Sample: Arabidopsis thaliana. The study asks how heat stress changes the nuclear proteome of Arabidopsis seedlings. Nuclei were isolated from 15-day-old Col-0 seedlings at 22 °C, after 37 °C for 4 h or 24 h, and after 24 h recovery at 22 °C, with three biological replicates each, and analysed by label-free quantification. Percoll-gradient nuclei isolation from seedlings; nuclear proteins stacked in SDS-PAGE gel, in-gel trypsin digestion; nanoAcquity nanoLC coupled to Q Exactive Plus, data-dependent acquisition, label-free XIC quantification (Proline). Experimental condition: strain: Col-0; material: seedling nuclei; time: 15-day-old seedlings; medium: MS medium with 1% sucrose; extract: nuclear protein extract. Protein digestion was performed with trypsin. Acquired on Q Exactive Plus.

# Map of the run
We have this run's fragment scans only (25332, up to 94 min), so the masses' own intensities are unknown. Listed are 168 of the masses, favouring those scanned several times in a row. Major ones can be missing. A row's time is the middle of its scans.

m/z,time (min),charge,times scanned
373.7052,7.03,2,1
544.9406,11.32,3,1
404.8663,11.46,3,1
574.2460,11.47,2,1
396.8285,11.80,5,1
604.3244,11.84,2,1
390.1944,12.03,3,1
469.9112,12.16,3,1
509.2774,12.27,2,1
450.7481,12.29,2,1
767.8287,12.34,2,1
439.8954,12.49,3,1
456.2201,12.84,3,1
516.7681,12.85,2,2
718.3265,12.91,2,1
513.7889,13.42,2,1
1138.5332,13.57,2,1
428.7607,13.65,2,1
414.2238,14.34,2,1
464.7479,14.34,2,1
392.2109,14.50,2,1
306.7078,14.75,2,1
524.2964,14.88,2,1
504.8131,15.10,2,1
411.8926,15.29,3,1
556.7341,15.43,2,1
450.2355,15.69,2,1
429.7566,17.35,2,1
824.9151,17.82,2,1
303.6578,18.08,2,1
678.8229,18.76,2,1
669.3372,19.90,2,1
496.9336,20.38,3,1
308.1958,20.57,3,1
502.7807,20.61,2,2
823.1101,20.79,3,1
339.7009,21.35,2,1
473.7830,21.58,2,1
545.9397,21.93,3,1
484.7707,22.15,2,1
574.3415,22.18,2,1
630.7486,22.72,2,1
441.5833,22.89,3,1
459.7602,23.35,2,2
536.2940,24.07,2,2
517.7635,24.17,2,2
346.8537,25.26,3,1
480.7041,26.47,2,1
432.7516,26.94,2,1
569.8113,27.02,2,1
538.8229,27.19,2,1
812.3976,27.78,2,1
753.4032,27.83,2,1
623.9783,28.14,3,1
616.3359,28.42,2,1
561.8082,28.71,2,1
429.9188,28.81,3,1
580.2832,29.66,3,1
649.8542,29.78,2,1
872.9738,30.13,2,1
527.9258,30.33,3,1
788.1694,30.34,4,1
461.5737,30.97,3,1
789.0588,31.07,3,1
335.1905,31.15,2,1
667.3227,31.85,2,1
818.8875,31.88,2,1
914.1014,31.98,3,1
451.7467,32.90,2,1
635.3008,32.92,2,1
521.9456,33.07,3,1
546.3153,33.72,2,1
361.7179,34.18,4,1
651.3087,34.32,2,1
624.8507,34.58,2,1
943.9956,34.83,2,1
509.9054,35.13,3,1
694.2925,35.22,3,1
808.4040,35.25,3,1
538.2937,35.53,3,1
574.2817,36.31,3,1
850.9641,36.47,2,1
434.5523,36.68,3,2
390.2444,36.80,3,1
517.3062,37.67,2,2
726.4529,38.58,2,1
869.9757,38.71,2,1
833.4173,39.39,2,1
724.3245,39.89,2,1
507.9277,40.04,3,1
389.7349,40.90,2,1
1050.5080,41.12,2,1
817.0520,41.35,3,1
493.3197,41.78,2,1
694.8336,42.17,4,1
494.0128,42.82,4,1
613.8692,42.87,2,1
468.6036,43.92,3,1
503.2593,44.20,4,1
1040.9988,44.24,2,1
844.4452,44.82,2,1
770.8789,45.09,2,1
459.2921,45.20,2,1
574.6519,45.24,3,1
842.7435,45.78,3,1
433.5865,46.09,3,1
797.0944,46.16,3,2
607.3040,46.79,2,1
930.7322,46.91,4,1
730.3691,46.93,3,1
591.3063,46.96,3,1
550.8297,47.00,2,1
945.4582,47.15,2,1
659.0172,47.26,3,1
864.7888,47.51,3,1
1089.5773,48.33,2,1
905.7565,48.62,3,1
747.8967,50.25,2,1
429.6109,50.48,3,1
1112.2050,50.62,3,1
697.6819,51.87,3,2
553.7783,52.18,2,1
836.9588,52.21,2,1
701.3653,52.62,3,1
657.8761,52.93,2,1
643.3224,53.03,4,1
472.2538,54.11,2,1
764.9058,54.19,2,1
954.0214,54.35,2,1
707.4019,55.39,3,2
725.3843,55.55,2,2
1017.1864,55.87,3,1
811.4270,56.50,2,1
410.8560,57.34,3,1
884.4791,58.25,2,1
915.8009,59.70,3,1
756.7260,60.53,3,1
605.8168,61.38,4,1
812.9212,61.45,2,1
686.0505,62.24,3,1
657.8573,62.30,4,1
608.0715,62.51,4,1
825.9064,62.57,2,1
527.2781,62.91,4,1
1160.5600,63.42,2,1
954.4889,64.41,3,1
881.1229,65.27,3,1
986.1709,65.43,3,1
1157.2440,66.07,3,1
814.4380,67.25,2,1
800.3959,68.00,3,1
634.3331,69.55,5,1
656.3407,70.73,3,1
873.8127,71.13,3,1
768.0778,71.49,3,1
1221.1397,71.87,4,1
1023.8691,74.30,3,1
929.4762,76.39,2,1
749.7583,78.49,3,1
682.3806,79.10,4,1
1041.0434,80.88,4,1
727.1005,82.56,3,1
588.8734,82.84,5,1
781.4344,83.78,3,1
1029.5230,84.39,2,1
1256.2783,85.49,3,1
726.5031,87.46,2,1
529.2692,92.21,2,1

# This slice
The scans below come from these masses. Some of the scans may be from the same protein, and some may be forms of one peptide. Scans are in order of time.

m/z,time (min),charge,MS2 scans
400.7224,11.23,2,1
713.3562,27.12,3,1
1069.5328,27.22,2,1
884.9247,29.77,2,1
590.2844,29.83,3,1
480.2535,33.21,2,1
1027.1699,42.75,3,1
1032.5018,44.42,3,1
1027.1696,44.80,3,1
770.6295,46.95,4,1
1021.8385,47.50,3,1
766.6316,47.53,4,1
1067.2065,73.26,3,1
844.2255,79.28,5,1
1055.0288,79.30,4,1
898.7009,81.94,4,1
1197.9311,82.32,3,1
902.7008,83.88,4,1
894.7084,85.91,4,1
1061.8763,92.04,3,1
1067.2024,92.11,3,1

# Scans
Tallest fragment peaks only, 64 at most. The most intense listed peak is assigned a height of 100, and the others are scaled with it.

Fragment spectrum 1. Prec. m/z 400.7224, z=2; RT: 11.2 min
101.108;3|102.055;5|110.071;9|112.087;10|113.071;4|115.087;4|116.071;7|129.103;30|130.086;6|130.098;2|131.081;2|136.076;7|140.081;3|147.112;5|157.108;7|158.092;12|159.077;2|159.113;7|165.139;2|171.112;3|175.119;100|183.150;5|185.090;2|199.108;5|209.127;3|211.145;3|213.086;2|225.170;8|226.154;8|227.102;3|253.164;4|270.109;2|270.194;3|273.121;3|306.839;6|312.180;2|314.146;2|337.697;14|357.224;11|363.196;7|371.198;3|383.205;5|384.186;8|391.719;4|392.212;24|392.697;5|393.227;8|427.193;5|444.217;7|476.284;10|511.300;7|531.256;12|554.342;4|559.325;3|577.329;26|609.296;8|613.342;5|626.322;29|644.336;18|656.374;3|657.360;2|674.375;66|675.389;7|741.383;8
Match: RLSPGDR
Reliability: 99%
Explained peaks:
* 112.087 = imm R-NH3
* 157.108 = y1-H2O
* 158.092 = y1-NH3
* 175.119 = y1
* 185.090 = internal-SP
* 253.164 = b2-NH3
* 270.109 = internal-PGD
* 270.194 = b2
* 273.121 = y2-NH3
* 357.224 = b3
* 391.719 = parent-H2O(2+)
* 392.212 = parent-NH3(2+)
* 427.193 = y4-NH3
* 444.217 = y4
* 511.300 = b5
* 531.256 = y5
* 609.296 = b6-NH3
* 626.322 = b6
* 644.336 = y6

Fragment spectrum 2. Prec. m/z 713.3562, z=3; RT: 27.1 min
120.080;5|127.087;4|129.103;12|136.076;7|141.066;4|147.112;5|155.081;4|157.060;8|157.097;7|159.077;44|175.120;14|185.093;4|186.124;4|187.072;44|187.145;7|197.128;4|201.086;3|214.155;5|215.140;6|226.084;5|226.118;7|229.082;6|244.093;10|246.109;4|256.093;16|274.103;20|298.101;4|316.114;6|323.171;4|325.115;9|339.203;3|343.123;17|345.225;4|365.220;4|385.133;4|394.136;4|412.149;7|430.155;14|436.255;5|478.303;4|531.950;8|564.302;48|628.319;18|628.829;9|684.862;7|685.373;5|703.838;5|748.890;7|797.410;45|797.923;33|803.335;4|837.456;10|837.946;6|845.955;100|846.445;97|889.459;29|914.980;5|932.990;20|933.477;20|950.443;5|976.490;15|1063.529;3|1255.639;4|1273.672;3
Match: DASSSPPQLPEIEENRNVR
Reliability: 99%
Explained peaks:
* 157.097 = internal-SP-CO
* 159.077 = a2
* 175.120 = y1
* 185.093 = internal-SP
* 187.072 = b2
* 226.084 = internal-EN-H2O
* 226.118 = internal-PQ
* 244.093 = internal-EN
* 246.109 = a3
* 256.093 = b3-H2O
* 274.103 = b3
* 323.171 = internal-PPQ
* 339.203 = internal-PQL
* 343.123 = b4-H2O
* 430.155 = b5-H2O
* 436.255 = internal-PPQL
* 628.319 = y10(2+)
* 684.862 = y11(2+)
* 748.890 = y12(2+)
* 797.410 = y13(2+)
* 845.955 = y14(2+)
* 889.459 = y15(2+)
* 932.990 = y16(2+)
* 976.490 = y17(2+)
* 1255.639 = y10

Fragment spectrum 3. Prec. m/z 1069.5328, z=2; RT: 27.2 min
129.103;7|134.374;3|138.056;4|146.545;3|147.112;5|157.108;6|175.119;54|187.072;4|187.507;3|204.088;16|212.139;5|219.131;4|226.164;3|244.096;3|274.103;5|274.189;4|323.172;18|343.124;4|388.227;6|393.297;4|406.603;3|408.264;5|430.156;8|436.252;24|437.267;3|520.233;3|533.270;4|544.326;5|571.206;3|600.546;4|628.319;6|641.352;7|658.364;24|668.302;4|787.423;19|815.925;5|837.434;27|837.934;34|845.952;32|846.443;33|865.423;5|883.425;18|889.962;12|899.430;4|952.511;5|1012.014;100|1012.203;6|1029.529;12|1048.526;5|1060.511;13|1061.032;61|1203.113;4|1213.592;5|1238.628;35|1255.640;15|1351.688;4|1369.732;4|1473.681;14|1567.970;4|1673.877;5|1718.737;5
Same neutral mass as scan 2, at another charge and at about the same time. Recurring here: scan 2's b2, b3, y1, y10, y10(2+) and y14(2+).
Match: DASSSPPQLPEIEENRNVR
Reliability: 99%
Explained peaks:
* 157.108 = y1-H2O
* 175.119 = y1
* 187.072 = b2
* 274.103 = b3
* 274.189 = y2
* 323.172 = internal-PPQ
* 343.124 = b4-H2O
* 388.227 = y3
* 430.156 = b5-H2O
* 544.326 = y4
* 628.319 = y10(2+)
* 641.352 = y5-NH3
* 658.364 = y5
* 787.423 = y6
* 837.434 = y14-NH3(2+)
* 837.934 = y14-NH3(2+) isotope
* 845.952 = y14(2+)
* 883.425 = b9
* 899.430 = y7-NH3
* 1012.014 = y18(2+)
* 1029.529 = y8
* 1060.511 = parent-H2O(2+)
* 1061.032 = parent-NH3(2+)
* 1238.628 = y10-NH3
* 1255.640 = y10
* 1351.688 = y11-NH3
* 1673.877 = y14-NH3

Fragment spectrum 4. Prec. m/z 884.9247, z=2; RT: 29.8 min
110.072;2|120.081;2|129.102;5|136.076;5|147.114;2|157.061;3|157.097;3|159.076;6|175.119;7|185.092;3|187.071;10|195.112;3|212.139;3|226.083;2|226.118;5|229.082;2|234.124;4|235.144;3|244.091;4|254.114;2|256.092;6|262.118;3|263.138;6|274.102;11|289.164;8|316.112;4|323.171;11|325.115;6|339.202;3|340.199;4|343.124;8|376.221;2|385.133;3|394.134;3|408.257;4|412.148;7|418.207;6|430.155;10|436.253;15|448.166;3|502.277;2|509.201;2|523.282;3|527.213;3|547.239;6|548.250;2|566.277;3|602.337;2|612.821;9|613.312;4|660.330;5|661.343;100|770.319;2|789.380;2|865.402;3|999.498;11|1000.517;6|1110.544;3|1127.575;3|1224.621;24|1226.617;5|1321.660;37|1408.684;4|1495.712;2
Compared with scan 2, this peptide measures about 369.21 Da lighter. The peaks in common include that scan's b2, b3 and y1. Moved by the same mass, divided by the ion's charge: that scan's y14(2+) to 661.343 (y11(2+) here).
Match: DASSSPPQLPEIEENR
Reliability: 99%
Explained peaks:
* 157.097 = internal-SP-CO
* 159.076 = a2
* 175.119 = y1
* 185.092 = internal-SP
* 187.071 = b2
* 195.112 = internal-PP
* 226.083 = internal-EN-H2O
* 226.118 = internal-PQ
* 244.091 = internal-EN
* 256.092 = b3-H2O
* 274.102 = b3
* 289.164 = y2
* 323.171 = internal-PPQ
* 339.202 = internal-PQL
* 343.124 = b4-H2O
* 418.207 = y3
* 430.155 = b5-H2O
* 436.253 = internal-PPQL
* 448.166 = b5
* 527.213 = b6-H2O
* 547.239 = y4
* 612.821 = y10(2+)
* 660.330 = y5
* 661.343 = y11(2+)
* 770.319 = b8
* 789.380 = y6
* 865.402 = b9-H2O
* 999.498 = y8
* 1110.544 = y9-NH3
* 1127.575 = y9
* 1224.621 = y10
* 1321.660 = y11
* 1408.684 = y12
* 1495.712 = y13

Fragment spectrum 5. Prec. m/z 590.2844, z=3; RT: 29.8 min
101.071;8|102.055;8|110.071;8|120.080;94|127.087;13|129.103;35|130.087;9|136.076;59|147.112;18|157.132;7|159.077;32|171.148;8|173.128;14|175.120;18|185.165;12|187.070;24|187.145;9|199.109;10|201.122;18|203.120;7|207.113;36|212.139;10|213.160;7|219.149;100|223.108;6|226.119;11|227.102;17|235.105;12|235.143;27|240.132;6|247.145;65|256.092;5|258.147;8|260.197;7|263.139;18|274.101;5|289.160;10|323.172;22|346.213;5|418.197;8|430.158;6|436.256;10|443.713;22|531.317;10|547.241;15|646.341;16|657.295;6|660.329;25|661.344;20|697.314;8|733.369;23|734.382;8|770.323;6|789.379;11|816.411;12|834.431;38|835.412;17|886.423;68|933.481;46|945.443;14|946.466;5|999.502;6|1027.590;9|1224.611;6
The same neutral mass as scan 4, in a different charge state and at about the same time. Recurring here: scan 4's y2, y3, y4, y5, y6, y8, y10 and y11(2+).
Match: DASSSPPQLPEIEENR
Reliability: 99%
Explained peaks:
* 101.071 = imm Q
* 102.055 = imm E
* 159.077 = a2
* 175.120 = y1
* 187.070 = b2
* 256.092 = b3-H2O
* 274.101 = b3
* 289.160 = y2
* 418.197 = y3
* 430.158 = b5-H2O
* 443.713 = y7(2+)
* 547.241 = y4
* 660.329 = y5
* 661.344 = y11(2+)
* 770.323 = b8
* 789.379 = y6
* 886.423 = y7
* 999.502 = y8
* 1224.611 = y10

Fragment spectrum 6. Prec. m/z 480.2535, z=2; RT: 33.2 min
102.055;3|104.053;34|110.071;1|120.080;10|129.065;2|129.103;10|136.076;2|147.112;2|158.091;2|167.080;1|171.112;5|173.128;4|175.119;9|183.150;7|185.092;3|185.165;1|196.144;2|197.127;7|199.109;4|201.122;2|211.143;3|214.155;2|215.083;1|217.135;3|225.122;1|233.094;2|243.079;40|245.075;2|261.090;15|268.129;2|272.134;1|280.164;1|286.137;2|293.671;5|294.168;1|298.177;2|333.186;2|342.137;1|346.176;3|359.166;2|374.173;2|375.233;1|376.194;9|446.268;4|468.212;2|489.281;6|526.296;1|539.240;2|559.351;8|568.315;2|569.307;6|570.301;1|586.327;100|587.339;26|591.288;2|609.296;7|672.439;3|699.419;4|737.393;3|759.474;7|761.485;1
Match: (ac)-SMIPISNR
Reliability: 99%
Explained peaks:
* 102.055 = a1
* 104.053 = imm M
* 158.091 = y1-NH3
* 173.128 = internal-IS-CO
* 175.119 = y1
* 183.150 = internal-IP-CO
* 201.122 = internal-IS
* 211.143 = internal-IP
* 233.094 = a2
* 243.079 = b2-H2O
* 261.090 = b2
* 272.134 = y2-NH3
* 280.164 = internal-PIS-H2O
* 293.671 = y5(2+)
* 298.177 = internal-PIS
* 346.176 = a3
* 359.166 = y3-NH3
* 374.173 = b3
* 376.194 = y3
* 489.281 = y4
* 568.315 = y5-H2O
* 569.307 = y5-NH3
* 586.327 = y5
* 699.419 = y6

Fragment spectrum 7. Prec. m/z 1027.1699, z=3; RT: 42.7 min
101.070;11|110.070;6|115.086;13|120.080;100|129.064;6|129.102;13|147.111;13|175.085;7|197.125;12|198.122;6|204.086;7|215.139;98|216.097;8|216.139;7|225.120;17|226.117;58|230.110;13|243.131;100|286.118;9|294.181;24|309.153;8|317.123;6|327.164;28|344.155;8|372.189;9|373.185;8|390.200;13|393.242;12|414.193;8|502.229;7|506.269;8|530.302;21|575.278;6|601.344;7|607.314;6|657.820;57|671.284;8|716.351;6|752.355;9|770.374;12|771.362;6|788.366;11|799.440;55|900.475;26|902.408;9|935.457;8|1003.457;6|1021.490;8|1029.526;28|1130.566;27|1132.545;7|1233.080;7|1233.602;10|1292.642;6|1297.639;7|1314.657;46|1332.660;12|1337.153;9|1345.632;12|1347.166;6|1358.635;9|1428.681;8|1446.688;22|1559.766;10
Match: EIFPQTSSSTVNTQLNW(ox)TETPTAHVFK
Reliability: 75%
Explained peaks:
* 101.070 = imm Q
* 110.070 = imm H
* 120.080 = imm F
* 129.102 = y1-H2O
* 147.111 = y1
* 197.125 = y3(2+)
* 198.122 = internal-PQ-CO
* 215.139 = a2
* 216.097 = internal-NT
* 216.139 = a2 isotope
* 225.120 = b2-H2O
* 226.117 = internal-PQ
* 230.110 = internal-QT
* 243.131 = b2
* 294.181 = y2
* 309.153 = internal-PQT-H2O
* 317.123 = internal-NW(ox)
* 327.164 = internal-PQT
* 372.189 = b3-H2O
* 373.185 = internal-FPQ
* 390.200 = b3
* 393.242 = y3
* 414.193 = internal-PQTS
* 506.269 = y9-H2O(2+)
* 530.302 = y4
* 601.344 = y5
* 657.820 = y11-H2O(2+)
* 716.351 = b6
* 799.440 = y7
* 900.475 = y8
* 1021.490 = parent-NH3(3+)
* 1029.526 = y9
* 1130.566 = y10
* 1233.080 = y22(2+)
* 1314.657 = y11-H2O
* 1332.660 = y11
* 1337.153 = y24-NH3(2+)
* 1345.632 = y24(2+)
* 1428.681 = y12-H2O
* 1446.688 = y12
* 1559.766 = y13

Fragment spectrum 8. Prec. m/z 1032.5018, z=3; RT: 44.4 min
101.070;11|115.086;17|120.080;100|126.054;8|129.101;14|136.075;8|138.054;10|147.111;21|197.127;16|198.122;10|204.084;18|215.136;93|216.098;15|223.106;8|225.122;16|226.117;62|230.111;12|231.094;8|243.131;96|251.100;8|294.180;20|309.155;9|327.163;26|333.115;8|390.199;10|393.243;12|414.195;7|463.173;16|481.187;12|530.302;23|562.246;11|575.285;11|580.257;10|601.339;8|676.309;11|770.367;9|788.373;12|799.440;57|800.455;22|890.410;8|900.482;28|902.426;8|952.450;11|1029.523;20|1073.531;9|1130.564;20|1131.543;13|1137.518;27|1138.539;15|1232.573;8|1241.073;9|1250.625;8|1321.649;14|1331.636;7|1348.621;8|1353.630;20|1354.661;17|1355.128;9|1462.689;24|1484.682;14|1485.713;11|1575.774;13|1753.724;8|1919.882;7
Match: EIFPQTSSSTVNTQLNW(diox)TETPTAHVFK
Reliability: 90%
Explained peaks:
* 101.070 = imm Q
* 120.080 = imm F
* 129.101 = y1-H2O
* 147.111 = y1
* 197.127 = y3(2+)
* 198.122 = internal-PQ-CO
* 215.136 = a2
* 225.122 = b2-H2O
* 226.117 = internal-PQ
* 230.111 = internal-QT
* 231.094 = internal-TE
* 243.131 = b2
* 294.180 = y2
* 309.155 = internal-PQT-H2O
* 327.163 = internal-PQT
* 333.115 = internal-NW(diox)
* 390.199 = b3
* 393.243 = y3
* 414.195 = internal-PQTS
* 530.302 = y4
* 601.339 = y5
* 788.373 = y13(2+)
* 799.440 = y7
* 890.410 = b8
* 900.482 = y8
* 1029.523 = y9
* 1130.564 = y10
* 1138.539 = y20-NH3(2+)
* 1232.573 = y22-NH3(2+)
* 1241.073 = y22(2+)
* 1331.636 = y11-NH3
* 1348.621 = y11
* 1353.630 = y24(2+)
* 1462.689 = y12
* 1575.774 = y13

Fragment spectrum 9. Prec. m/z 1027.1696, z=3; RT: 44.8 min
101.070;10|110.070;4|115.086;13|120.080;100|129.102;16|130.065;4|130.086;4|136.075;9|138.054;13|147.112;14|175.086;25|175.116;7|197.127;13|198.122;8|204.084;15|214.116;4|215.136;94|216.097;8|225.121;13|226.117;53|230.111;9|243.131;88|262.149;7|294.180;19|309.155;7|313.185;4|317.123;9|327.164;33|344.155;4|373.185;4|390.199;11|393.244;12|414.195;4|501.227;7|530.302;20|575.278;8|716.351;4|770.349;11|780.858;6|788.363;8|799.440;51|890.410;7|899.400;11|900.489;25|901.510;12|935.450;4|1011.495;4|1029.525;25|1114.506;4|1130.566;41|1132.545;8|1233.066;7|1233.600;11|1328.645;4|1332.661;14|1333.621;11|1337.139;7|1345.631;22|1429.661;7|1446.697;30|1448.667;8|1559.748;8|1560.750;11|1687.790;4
Compared with scan 8, this peptide measures about 16.00 Da lighter. Shared peaks include scan 8's y2, y3, y3(2+), y4, y7, y8, y9 and y10. Moved by the same mass, divided by the ion's charge: scan 8's y12 to 1446.697, y13 to 1559.748, y22(2+) to 1233.066, y24(2+) to 1345.631.
Match: EIFPQTSSSTVNTQLNW(ox)TETPTAHVFK
Reliability: 75%
Explained peaks:
* 101.070 = imm Q
* 110.070 = imm H
* 120.080 = imm F
* 129.102 = y1-H2O
* 130.086 = y1-NH3
* 147.112 = y1
* 197.127 = y3(2+)
* 198.122 = internal-PQ-CO
* 214.116 = internal-VN
* 215.136 = a2
* 216.097 = internal-NT
* 225.121 = b2-H2O
* 226.117 = internal-PQ
* 230.111 = internal-QT
* 243.131 = b2
* 294.180 = y2
* 309.155 = internal-PQT-H2O
* 317.123 = internal-NW(ox)
* 327.164 = internal-PQT
* 344.155 = internal-NTQ
* 373.185 = internal-FPQ
* 390.199 = b3
* 393.244 = y3
* 414.195 = internal-PQTS
* 501.227 = internal-PQTSS
* 530.302 = y4
* 716.351 = b6
* 799.440 = y7
* 890.410 = b8
* 900.489 = y8
* 1029.525 = y9
* 1130.566 = y10
* 1233.066 = y22(2+)
* 1332.661 = y11
* 1337.139 = y24-NH3(2+)
* 1345.631 = y24(2+)
* 1429.661 = y12-NH3
* 1446.697 = y12
* 1559.748 = y13
* 1560.750 = y13 isotope

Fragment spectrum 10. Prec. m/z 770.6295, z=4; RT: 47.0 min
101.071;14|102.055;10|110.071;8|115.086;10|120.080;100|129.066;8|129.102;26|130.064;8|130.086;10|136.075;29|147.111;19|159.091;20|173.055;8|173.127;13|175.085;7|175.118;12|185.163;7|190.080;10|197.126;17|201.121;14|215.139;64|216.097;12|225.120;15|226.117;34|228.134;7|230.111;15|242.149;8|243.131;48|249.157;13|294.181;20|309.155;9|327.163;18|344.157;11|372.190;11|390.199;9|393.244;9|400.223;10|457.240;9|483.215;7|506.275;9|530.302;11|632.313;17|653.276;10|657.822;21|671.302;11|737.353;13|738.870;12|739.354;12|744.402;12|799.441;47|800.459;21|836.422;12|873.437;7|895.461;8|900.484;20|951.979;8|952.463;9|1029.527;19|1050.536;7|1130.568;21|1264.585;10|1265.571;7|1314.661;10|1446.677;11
Match: EIFPQTSSSTVNTQLNW(ox)TETPTAHVFK
Reliability: 50%
Also possible: EIFP(ox)QTSSSTVNTQLNWTETPTAHVFK (5%)
Explained peaks for the leading candidate:
* 101.071 = imm Q
* 102.055 = a1
* 110.071 = imm H
* 120.080 = imm F
* 129.102 = y1-H2O
* 130.086 = y1-NH3
* 147.111 = y1
* 159.091 = imm W
* 197.126 = y3(2+)
* 201.121 = y5(3+)
* 215.139 = a2
* 216.097 = internal-NT
* 225.120 = b2-H2O
* 226.117 = internal-PQ
* 228.134 = internal-LN
* 230.111 = internal-QT
* 242.149 = internal-QL
* 243.131 = b2
* 294.181 = y2
* 309.155 = internal-PQT-H2O
* 327.163 = internal-PQT
* 372.190 = b3-H2O
* 390.199 = b3
* 393.244 = y3
* 400.223 = y7(2+)
* 530.302 = y4
* 657.822 = y11-H2O(2+)
* 799.441 = y7
* 900.484 = y8
* 951.979 = y16(2+)
* 1029.527 = y9
* 1130.568 = y10
* 1314.661 = y11-H2O
* 1446.677 = y12

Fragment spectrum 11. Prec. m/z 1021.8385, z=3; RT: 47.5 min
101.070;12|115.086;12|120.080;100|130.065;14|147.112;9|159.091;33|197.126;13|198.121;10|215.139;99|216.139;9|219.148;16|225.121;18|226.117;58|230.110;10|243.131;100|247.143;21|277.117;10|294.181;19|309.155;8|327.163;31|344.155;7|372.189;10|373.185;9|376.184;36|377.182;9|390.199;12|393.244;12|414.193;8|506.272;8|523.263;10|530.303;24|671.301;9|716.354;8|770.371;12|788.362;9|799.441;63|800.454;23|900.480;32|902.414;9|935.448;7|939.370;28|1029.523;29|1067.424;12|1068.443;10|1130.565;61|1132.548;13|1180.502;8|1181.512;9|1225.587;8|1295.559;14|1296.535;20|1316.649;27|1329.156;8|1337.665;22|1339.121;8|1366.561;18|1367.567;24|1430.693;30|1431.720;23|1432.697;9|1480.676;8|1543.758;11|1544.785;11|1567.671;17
Relative to scan 8, this peptide measures about 31.99 Da lighter. Shared peaks include that scan's y2, y3, y3(2+), y4, y7, y8, y9 and y10. Moved by the same mass: scan 8's y11 to 1316.649, y12 to 1430.693, y13 to 1543.758.
Match: EIFPQTSSSTVNTQLNWTETPTAHVFK
Reliability: 99%
Explained peaks:
* 101.070 = imm Q
* 120.080 = imm F
* 147.112 = y1
* 159.091 = imm W
* 197.126 = y3(2+)
* 198.121 = internal-PQ-CO
* 215.139 = a2
* 219.148 = internal-VF-CO
* 225.121 = b2-H2O
* 226.117 = internal-PQ
* 230.110 = internal-QT
* 243.131 = b2
* 247.143 = internal-VF
* 294.181 = y2
* 309.155 = internal-PQT-H2O
* 327.163 = internal-PQT
* 344.155 = internal-NTQ
* 372.189 = b3-H2O
* 373.185 = internal-FPQ
* 390.199 = b3
* 393.244 = y3
* 414.193 = internal-PQTS
* 530.303 = y4
* 716.354 = b6
* 799.441 = y7
* 900.480 = y8
* 935.448 = y16-NH3(2+)
* 1029.523 = y9
* 1130.565 = y10
* 1316.649 = y11
* 1337.665 = y24(2+)
* 1430.693 = y12
* 1543.758 = y13

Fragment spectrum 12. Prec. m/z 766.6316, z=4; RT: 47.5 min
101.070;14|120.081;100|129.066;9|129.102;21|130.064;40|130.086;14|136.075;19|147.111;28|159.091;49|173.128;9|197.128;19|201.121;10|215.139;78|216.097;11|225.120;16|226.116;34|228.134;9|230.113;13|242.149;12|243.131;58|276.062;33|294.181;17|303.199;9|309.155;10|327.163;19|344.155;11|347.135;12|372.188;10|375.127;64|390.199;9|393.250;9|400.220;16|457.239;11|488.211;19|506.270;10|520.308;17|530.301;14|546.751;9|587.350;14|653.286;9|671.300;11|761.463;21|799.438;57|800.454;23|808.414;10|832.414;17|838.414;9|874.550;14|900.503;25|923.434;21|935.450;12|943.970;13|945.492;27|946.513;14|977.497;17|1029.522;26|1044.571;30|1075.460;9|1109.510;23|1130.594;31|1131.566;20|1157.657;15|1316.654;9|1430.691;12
Same neutral mass as scan 11, in a different charge state and at about the same time. The peaks in common include that scan's y2, y3, y3(2+), y4, y7, y9, y11 and y12.
Match: EIFPQTSSSTVNTQLNWTETPTAHVFK
Reliability: 99%
Explained peaks:
* 101.070 = imm Q
* 120.081 = imm F
* 129.102 = y1-H2O
* 130.086 = y1-NH3
* 147.111 = y1
* 159.091 = imm W
* 197.128 = y3(2+)
* 201.121 = y5(3+)
* 215.139 = a2
* 216.097 = internal-NT
* 225.120 = b2-H2O
* 226.116 = internal-PQ
* 228.134 = internal-LN
* 230.113 = internal-QT
* 242.149 = internal-QL
* 243.131 = b2
* 294.181 = y2
* 309.155 = internal-PQT-H2O
* 327.163 = internal-PQT
* 344.155 = internal-NTQ
* 372.188 = b3-H2O
* 390.199 = b3
* 393.250 = y3
* 400.220 = y7(2+)
* 457.239 = internal-NTQL
* 506.270 = y9-H2O(2+)
* 530.301 = y4
* 799.438 = y7
* 900.503 = y8
* 935.450 = y16-NH3(2+)
* 943.970 = y16(2+)
* 1029.522 = y9
* 1130.594 = y10
* 1316.654 = y11
* 1430.691 = y12

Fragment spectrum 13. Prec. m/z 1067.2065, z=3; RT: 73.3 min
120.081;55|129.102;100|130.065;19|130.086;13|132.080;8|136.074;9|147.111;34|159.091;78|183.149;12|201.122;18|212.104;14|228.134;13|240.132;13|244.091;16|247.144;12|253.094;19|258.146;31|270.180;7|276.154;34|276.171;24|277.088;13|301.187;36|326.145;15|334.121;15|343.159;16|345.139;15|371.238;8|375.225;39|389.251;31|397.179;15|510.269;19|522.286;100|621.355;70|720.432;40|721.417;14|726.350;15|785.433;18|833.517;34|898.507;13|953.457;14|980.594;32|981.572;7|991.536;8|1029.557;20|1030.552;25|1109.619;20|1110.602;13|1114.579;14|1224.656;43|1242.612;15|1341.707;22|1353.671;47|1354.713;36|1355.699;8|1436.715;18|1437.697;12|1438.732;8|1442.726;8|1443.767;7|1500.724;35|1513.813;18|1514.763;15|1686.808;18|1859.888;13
Match: FKLPNNALTDQVTAWM(ox)EDEFLVVFVEK
Reliability: 99%
Explained peaks:
* 120.081 = imm F
* 129.102 = y1-H2O
* 130.086 = y1-NH3
* 147.111 = y1
* 159.091 = imm W
* 201.122 = internal-VT
* 212.104 = internal-PN
* 228.134 = internal-QV
* 244.091 = internal-DQ
* 247.144 = internal-VF
* 258.146 = y2-H2O
* 276.154 = y2
* 276.171 = b2
* 326.145 = internal-PNN
* 334.121 = internal-WM(ox)
* 343.159 = internal-DQV
* 345.139 = internal-TDQ
* 371.238 = b3-H2O
* 375.225 = y3
* 389.251 = b3
* 397.179 = internal-PNNA
* 522.286 = y4
* 621.355 = y5
* 720.432 = y6
* 785.433 = b7
* 833.517 = y7
* 898.507 = b8
* 980.594 = y8
* 1109.619 = y9
* 1114.579 = b10
* 1224.656 = y10
* 1341.707 = b12
* 1353.671 = y11
* 1500.724 = y12
* 1513.813 = b14
* 1686.808 = y13

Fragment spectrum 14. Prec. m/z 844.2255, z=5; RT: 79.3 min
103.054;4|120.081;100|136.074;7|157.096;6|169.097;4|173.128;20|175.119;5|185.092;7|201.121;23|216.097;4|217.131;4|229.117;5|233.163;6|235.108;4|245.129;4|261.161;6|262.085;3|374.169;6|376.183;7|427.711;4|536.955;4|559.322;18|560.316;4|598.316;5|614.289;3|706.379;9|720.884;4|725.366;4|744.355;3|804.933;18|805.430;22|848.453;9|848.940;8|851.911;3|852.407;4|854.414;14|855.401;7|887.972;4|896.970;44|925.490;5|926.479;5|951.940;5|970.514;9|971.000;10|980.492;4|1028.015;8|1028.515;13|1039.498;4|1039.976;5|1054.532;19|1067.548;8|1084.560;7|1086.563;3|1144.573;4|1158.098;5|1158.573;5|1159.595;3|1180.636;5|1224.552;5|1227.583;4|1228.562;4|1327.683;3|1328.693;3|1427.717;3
Match: LSPGDRIWEPFELM(ox)NTFLDFPSPALFLSHHFPSLSR
Reliability: 99%
Explained peaks:
* 120.081 = imm F
* 157.096 = internal-SP-CO
* 169.097 = internal-PA
* 173.128 = a2
* 175.119 = y1
* 185.092 = internal-SP
* 201.121 = b2
* 216.097 = internal-NT
* 229.117 = internal-LD
* 245.129 = y2-NH3
* 262.085 = internal-M(ox)N
* 374.169 = internal-EPF
* 376.183 = internal-FLD
* 536.955 = y14(3+)
* 559.322 = y5
* 598.316 = y16(3+)
* 706.379 = y6
* 720.884 = y12(2+)
* 725.366 = internal-PGDRIW
* 804.933 = y14(2+)
* 805.430 = y14(2+) isotope
* 848.453 = y15(2+)
* 887.972 = y16-H2O(2+)
* 896.970 = y16(2+)
* 925.490 = b8
* 951.940 = b16(2+)
* 970.514 = y17(2+)
* 980.492 = y8
* 1028.015 = y18(2+)
* 1028.515 = y18(2+) isotope
* 1054.532 = b9
* 1067.548 = y9
* 1084.560 = y19(2+)
* 1158.098 = y20(2+)
* 1180.636 = y10
* 1327.683 = y11
* 1328.693 = y11 isotope
* 1427.717 = b12

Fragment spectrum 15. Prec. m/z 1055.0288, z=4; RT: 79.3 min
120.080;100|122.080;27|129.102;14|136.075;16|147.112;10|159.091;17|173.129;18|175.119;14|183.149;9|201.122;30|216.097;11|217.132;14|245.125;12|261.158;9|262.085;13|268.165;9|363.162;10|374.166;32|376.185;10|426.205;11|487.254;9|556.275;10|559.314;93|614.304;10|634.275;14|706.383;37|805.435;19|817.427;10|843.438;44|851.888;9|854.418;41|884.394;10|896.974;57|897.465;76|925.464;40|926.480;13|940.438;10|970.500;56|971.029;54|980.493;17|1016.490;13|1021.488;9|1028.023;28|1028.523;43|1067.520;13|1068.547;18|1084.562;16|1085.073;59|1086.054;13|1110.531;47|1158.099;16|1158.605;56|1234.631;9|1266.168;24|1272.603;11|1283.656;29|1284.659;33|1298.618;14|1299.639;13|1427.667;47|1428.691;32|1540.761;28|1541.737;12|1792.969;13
The same neutral mass as scan 14, at another charge and at about the same time. Shared peaks include scan 14's y5, y6, y8, y16(2+), y17(2+), y18(2+), y19(2+) and y20(2+).
Match: LSPGDRIWEPFELM(ox)NTFLDFPSPALFLSHHFPSLSR
Reliability: 90%
Explained peaks:
* 120.080 = imm F
* 159.091 = imm W
* 173.129 = a2
* 175.119 = y1
* 201.122 = b2
* 216.097 = internal-NT
* 245.125 = y2-NH3
* 261.158 = internal-FL
* 262.085 = internal-M(ox)N
* 363.162 = internal-NTF
* 374.166 = internal-EPF
* 376.185 = internal-FLD
* 426.205 = internal-PGDR
* 487.254 = internal-PFEL
* 559.314 = y5
* 706.383 = y6
* 843.438 = y7
* 896.974 = y16(2+)
* 925.464 = b8
* 970.500 = y17(2+)
* 980.493 = y8
* 1016.490 = b17-H2O(2+)
* 1028.023 = y18(2+)
* 1028.523 = y18(2+) isotope
* 1067.520 = y9
* 1084.562 = y19(2+)
* 1158.099 = y20(2+)
* 1298.618 = b11
* 1427.667 = b12
* 1540.761 = b13
* 1792.969 = y16

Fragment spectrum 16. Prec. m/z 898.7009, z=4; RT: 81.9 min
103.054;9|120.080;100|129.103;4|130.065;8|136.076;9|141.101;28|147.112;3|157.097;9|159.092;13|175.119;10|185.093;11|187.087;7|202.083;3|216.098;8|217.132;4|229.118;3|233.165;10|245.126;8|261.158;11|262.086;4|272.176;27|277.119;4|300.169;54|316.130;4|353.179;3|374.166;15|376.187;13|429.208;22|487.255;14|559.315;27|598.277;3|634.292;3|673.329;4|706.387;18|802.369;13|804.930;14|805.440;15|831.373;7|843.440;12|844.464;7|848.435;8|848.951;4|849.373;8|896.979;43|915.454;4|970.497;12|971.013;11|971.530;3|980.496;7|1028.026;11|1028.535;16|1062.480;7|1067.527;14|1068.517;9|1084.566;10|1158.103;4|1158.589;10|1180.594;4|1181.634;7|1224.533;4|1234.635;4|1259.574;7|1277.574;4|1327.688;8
Against scan 15, this peptide measures about 625.31 Da lighter. Shared peaks include that scan's y7, y8, y9, y16(2+), y17(2+), y18(2+), y19(2+) and y20(2+). Moved by the same mass: that scan's b12 to 802.369 (b6 here), b13 to 915.454 (b7 here).
Match: IWEPFELM(ox)NTFLDFPSPALFLSHHFPSLSR
Reliability: 99%
Explained peaks:
* 120.080 = imm F
* 159.092 = imm W
* 175.119 = y1
* 216.098 = internal-NT
* 229.118 = internal-LD
* 233.165 = internal-FL-CO
* 245.126 = y2-NH3
* 261.158 = internal-FL
* 262.086 = internal-M(ox)N
* 272.176 = a2
* 300.169 = b2
* 353.179 = internal-PSPA
* 374.166 = internal-EPF
* 429.208 = b3
* 559.315 = y5
* 673.329 = b5
* 706.387 = y6
* 802.369 = b6
* 804.930 = y14(2+)
* 843.440 = y7
* 848.435 = y15(2+)
* 896.979 = y16(2+)
* 915.454 = b7
* 970.497 = y17(2+)
* 980.496 = y8
* 1028.026 = y18(2+)
* 1028.535 = y18(2+) isotope
* 1062.480 = b8
* 1067.527 = y9
* 1084.566 = y19(2+)
* 1158.103 = y20(2+)
* 1180.594 = y10
* 1259.574 = b10-H2O
* 1277.574 = b10
* 1327.688 = y11

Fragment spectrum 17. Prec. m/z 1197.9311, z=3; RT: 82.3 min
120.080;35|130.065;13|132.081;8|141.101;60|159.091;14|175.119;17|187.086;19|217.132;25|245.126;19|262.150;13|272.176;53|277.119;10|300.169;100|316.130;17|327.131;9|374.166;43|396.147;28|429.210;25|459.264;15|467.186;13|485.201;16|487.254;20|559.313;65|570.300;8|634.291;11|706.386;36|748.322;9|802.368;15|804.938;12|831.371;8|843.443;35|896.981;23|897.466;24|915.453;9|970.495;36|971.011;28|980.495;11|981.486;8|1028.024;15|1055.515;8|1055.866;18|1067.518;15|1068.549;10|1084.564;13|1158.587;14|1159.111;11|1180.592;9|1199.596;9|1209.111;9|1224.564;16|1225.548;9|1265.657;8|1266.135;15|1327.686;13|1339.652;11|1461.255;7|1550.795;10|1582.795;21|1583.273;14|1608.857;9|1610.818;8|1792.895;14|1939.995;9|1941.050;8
The same neutral mass as scan 16, at another charge and at about the same time. Recurring here: scan 16's y8, y9, y11, y14(2+), y16(2+), y17(2+), y18(2+) and y19(2+).
Match: IWEPFELM(ox)NTFLDFPSPALFLSHHFPSLSR
Reliability: 99%
Explained peaks:
* 120.080 = imm F
* 159.091 = imm W
* 175.119 = y1
* 245.126 = y2-NH3
* 262.150 = y2
* 272.176 = a2
* 277.119 = internal-FE
* 300.169 = b2
* 316.130 = internal-WE
* 374.166 = internal-EPF
* 429.210 = b3
* 487.254 = internal-PFEL
* 559.313 = y5
* 634.291 = internal-PFELM(ox)
* 706.386 = y6
* 802.368 = b6
* 804.938 = y14(2+)
* 843.443 = y7
* 896.981 = y16(2+)
* 897.466 = b7-H2O
* 915.453 = b7
* 970.495 = y17(2+)
* 980.495 = y8
* 1028.024 = y18(2+)
* 1067.518 = y9
* 1084.564 = y19(2+)
* 1199.596 = y21-H2O(2+)
* 1265.657 = y22(2+)
* 1327.686 = y11
* 1608.857 = y14
* 1939.995 = y17

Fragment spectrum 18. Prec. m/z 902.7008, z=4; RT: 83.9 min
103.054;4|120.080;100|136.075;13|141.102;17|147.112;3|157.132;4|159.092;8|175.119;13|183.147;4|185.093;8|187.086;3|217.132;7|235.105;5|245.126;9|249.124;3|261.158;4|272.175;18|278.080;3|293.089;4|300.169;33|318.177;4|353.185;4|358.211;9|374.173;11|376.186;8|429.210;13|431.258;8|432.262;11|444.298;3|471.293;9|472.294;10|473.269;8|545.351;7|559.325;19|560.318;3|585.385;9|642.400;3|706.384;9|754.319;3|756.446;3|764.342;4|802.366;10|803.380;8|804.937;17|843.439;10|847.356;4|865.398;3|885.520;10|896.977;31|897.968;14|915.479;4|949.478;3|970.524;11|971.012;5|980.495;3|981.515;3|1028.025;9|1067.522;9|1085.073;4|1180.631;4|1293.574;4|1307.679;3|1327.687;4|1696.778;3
Match: IWEPFELM(ox)NTFLDFPSPSLFLSHHFPSLSR
Reliability: 90%
Explained peaks:
* 120.080 = imm F
* 159.092 = imm W
* 175.119 = y1
* 185.093 = internal-PS
* 245.126 = y2-NH3
* 249.124 = internal-TF
* 261.158 = internal-FL
* 272.175 = a2
* 300.169 = b2
* 358.211 = y3-NH3
* 376.186 = internal-FLD
* 429.210 = b3
* 559.325 = y5
* 706.384 = y6
* 802.366 = b6
* 843.439 = y7
* 915.479 = b7
* 980.495 = y8
* 1067.522 = y9
* 1180.631 = y10
* 1327.687 = y11

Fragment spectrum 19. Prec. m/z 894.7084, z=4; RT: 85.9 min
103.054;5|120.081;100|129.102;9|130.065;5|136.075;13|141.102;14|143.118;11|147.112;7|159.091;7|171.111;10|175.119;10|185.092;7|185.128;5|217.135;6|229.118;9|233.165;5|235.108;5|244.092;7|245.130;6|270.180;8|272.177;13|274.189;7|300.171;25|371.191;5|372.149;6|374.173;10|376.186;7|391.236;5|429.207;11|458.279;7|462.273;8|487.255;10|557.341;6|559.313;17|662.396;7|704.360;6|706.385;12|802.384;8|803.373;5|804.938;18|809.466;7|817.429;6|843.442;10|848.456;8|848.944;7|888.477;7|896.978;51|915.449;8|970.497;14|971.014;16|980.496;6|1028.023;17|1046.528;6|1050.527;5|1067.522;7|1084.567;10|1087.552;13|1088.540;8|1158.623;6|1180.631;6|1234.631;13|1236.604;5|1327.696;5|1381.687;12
Against scan 17, the neutral mass is about 15.97 Da lighter. Recurring here: scan 17's y8, y9, y11, y14(2+), y16(2+), y17(2+), y18(2+) and y19(2+).
Match: IWEPFELMNTFLDFPSPALFLSHHFPSLSR
Reliability: 99%
Explained peaks:
* 120.081 = imm F
* 159.091 = imm W
* 175.119 = y1
* 185.092 = internal-PS
* 185.128 = internal-AL
* 217.135 = internal-PF-CO
* 229.118 = internal-LD
* 245.130 = internal-PF
* 272.177 = a2
* 300.171 = b2
* 374.173 = internal-EPF
* 376.186 = internal-FLD
* 429.207 = b3
* 462.273 = y4
* 487.255 = internal-PFEL
* 559.313 = y5
* 706.385 = y6
* 802.384 = b6
* 804.938 = y14(2+)
* 843.442 = y7
* 848.456 = y15(2+)
* 888.477 = y16-NH3(2+)
* 896.978 = y16(2+)
* 915.449 = b7
* 970.497 = y17(2+)
* 980.496 = y8
* 1028.023 = y18(2+)
* 1050.527 = y9-NH3
* 1067.522 = y9
* 1084.567 = y19(2+)
* 1180.631 = y10
* 1327.696 = y11

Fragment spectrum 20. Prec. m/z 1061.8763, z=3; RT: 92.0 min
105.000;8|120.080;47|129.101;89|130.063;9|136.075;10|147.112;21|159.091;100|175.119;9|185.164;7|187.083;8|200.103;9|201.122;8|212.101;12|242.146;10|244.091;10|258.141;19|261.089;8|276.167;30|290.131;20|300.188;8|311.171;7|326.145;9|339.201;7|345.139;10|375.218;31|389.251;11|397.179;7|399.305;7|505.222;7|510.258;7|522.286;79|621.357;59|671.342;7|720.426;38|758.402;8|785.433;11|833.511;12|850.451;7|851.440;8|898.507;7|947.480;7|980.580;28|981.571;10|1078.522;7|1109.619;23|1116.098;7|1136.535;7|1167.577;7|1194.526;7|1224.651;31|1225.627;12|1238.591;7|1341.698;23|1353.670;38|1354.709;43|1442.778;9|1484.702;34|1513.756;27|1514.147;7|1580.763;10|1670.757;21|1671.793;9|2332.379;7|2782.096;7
Relative to scan 13, the neutral mass is about 15.99 Da lighter. Recurring here: scan 13's y4, y5, y6, y7, y8, y9, y10 and y11. Moved by the same mass: that scan's y12 to 1484.702.
Match: FKLPNNALTDQVTAWMEDEFLVVFVEK
Reliability: 99%
Explained peaks:
* 120.080 = imm F
* 129.101 = y1-H2O
* 147.112 = y1
* 159.091 = imm W
* 201.122 = internal-VT
* 212.101 = internal-PN
* 244.091 = internal-DQ
* 258.141 = y2-H2O
* 261.089 = internal-ME
* 276.167 = b2
* 326.145 = internal-PNN
* 345.139 = internal-TDQ
* 375.218 = y3
* 389.251 = b3
* 397.179 = internal-PNNA
* 505.222 = internal-DEFL
* 522.286 = y4
* 621.357 = y5
* 720.426 = y6
* 785.433 = b7
* 833.511 = y7
* 850.451 = b15(2+)
* 898.507 = b8
* 980.580 = y8
* 981.571 = b9-H2O
* 1109.619 = y9
* 1224.651 = y10
* 1225.627 = b11-NH3
* 1341.698 = b12
* 1353.670 = y11
* 1442.778 = b13
* 1484.702 = y12

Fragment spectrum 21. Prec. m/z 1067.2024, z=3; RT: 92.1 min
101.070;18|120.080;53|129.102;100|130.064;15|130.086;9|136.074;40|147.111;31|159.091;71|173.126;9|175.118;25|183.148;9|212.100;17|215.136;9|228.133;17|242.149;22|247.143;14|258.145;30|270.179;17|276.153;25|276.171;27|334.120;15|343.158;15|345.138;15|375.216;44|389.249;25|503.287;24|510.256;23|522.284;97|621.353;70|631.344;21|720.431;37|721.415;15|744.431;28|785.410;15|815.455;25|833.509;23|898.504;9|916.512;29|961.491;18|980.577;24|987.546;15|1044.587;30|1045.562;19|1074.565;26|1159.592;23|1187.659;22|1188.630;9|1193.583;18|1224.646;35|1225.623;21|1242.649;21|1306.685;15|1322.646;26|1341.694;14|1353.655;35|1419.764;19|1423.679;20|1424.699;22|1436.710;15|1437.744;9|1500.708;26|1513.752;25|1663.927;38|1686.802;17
The same precursor as scan 13, but 19 min later. Shared peaks include that scan's y4, y5, y6, y7, y8, y10, y12 and y13.
Match: FKLPNNALTDQVTAWM(ox)EDEFLVVFVEK
Reliability: 99%
Explained peaks:
* 101.070 = imm Q
* 120.080 = imm F
* 129.102 = y1-H2O
* 130.064 = y2-NH3(2+)
* 130.086 = y1-NH3
* 147.111 = y1
* 159.091 = imm W
* 212.100 = internal-PN
* 215.136 = internal-LT
* 228.133 = internal-QV
* 247.143 = internal-VF
* 258.145 = y2-H2O
* 276.153 = y2
* 276.171 = b2
* 334.120 = internal-WM(ox)
* 343.158 = internal-DQV
* 345.138 = internal-TDQ
* 375.216 = y3
* 389.249 = b3
* 522.284 = y4
* 621.353 = y5
* 720.431 = y6
* 785.410 = b7
* 833.509 = y7
* 898.504 = b8
* 980.577 = y8
* 1224.646 = y10
* 1225.623 = b11-NH3
* 1242.649 = b11
* 1341.694 = b12
* 1436.710 = y12-CH4SO
* 1500.708 = y12
* 1686.802 = y13

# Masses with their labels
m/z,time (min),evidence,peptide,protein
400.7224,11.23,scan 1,RLSPGDR,HSP18.5
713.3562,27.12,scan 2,DASSSPPQLPEIEENRNVR,HSP18.5
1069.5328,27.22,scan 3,DASSSPPQLPEIEENRNVR,HSP18.5
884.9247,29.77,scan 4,DASSSPPQLPEIEENR,HSP18.5
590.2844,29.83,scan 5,DASSSPPQLPEIEENR,HSP18.5
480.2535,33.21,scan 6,(ac)-SMIPISNR,HSP18.5
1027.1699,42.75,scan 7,EIFPQTSSSTVNTQLNW(ox)TETPTAHVFK (uncertain),"HSP18.5, if the peptide is right"
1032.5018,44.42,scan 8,EIFPQTSSSTVNTQLNW(diox)TETPTAHVFK,HSP18.5
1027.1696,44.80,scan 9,EIFPQTSSSTVNTQLNW(ox)TETPTAHVFK (uncertain),"HSP18.5, if the peptide is right"
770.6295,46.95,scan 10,EIFPQTSSSTVNTQLNW(ox)TETPTAHVFK (only a guess),"HSP18.5, if the peptide is right"
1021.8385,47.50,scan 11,EIFPQTSSSTVNTQLNWTETPTAHVFK,HSP18.5
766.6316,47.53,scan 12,EIFPQTSSSTVNTQLNWTETPTAHVFK,HSP18.5
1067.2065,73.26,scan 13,FKLPNNALTDQVTAWM(ox)EDEFLVVFVEK,HSP18.5
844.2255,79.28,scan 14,LSPGDRIWEPFELM(ox)NTFLDFPSPALFLSHHFPSLSR,HSP18.5
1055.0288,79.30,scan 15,LSPGDRIWEPFELM(ox)NTFLDFPSPALFLSHHFPSLSR,HSP18.5
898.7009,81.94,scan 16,IWEPFELM(ox)NTFLDFPSPALFLSHHFPSLSR,HSP18.5
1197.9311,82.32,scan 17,IWEPFELM(ox)NTFLDFPSPALFLSHHFPSLSR,HSP18.5
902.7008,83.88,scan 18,IWEPFELM(ox)NTFLDFPSPSLFLSHHFPSLSR,a variant or close relative of HSP18.5
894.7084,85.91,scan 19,IWEPFELMNTFLDFPSPALFLSHHFPSLSR,HSP18.5
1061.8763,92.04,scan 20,FKLPNNALTDQVTAWMEDEFLVVFVEK,HSP18.5
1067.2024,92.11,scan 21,FKLPNNALTDQVTAWM(ox)EDEFLVVFVEK,HSP18.5

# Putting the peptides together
- Scans 1, 2, 3, 4, 5, 6, 8, 11, 12, 13, 14, 15, 16, 17, 18, 19, 20 and 21: 9 peptides of 18.5 kDa class IV heat shock protein (HSP18.5, O64564) or of its close relatives. Scans 7, 9 and 10 may belong here too.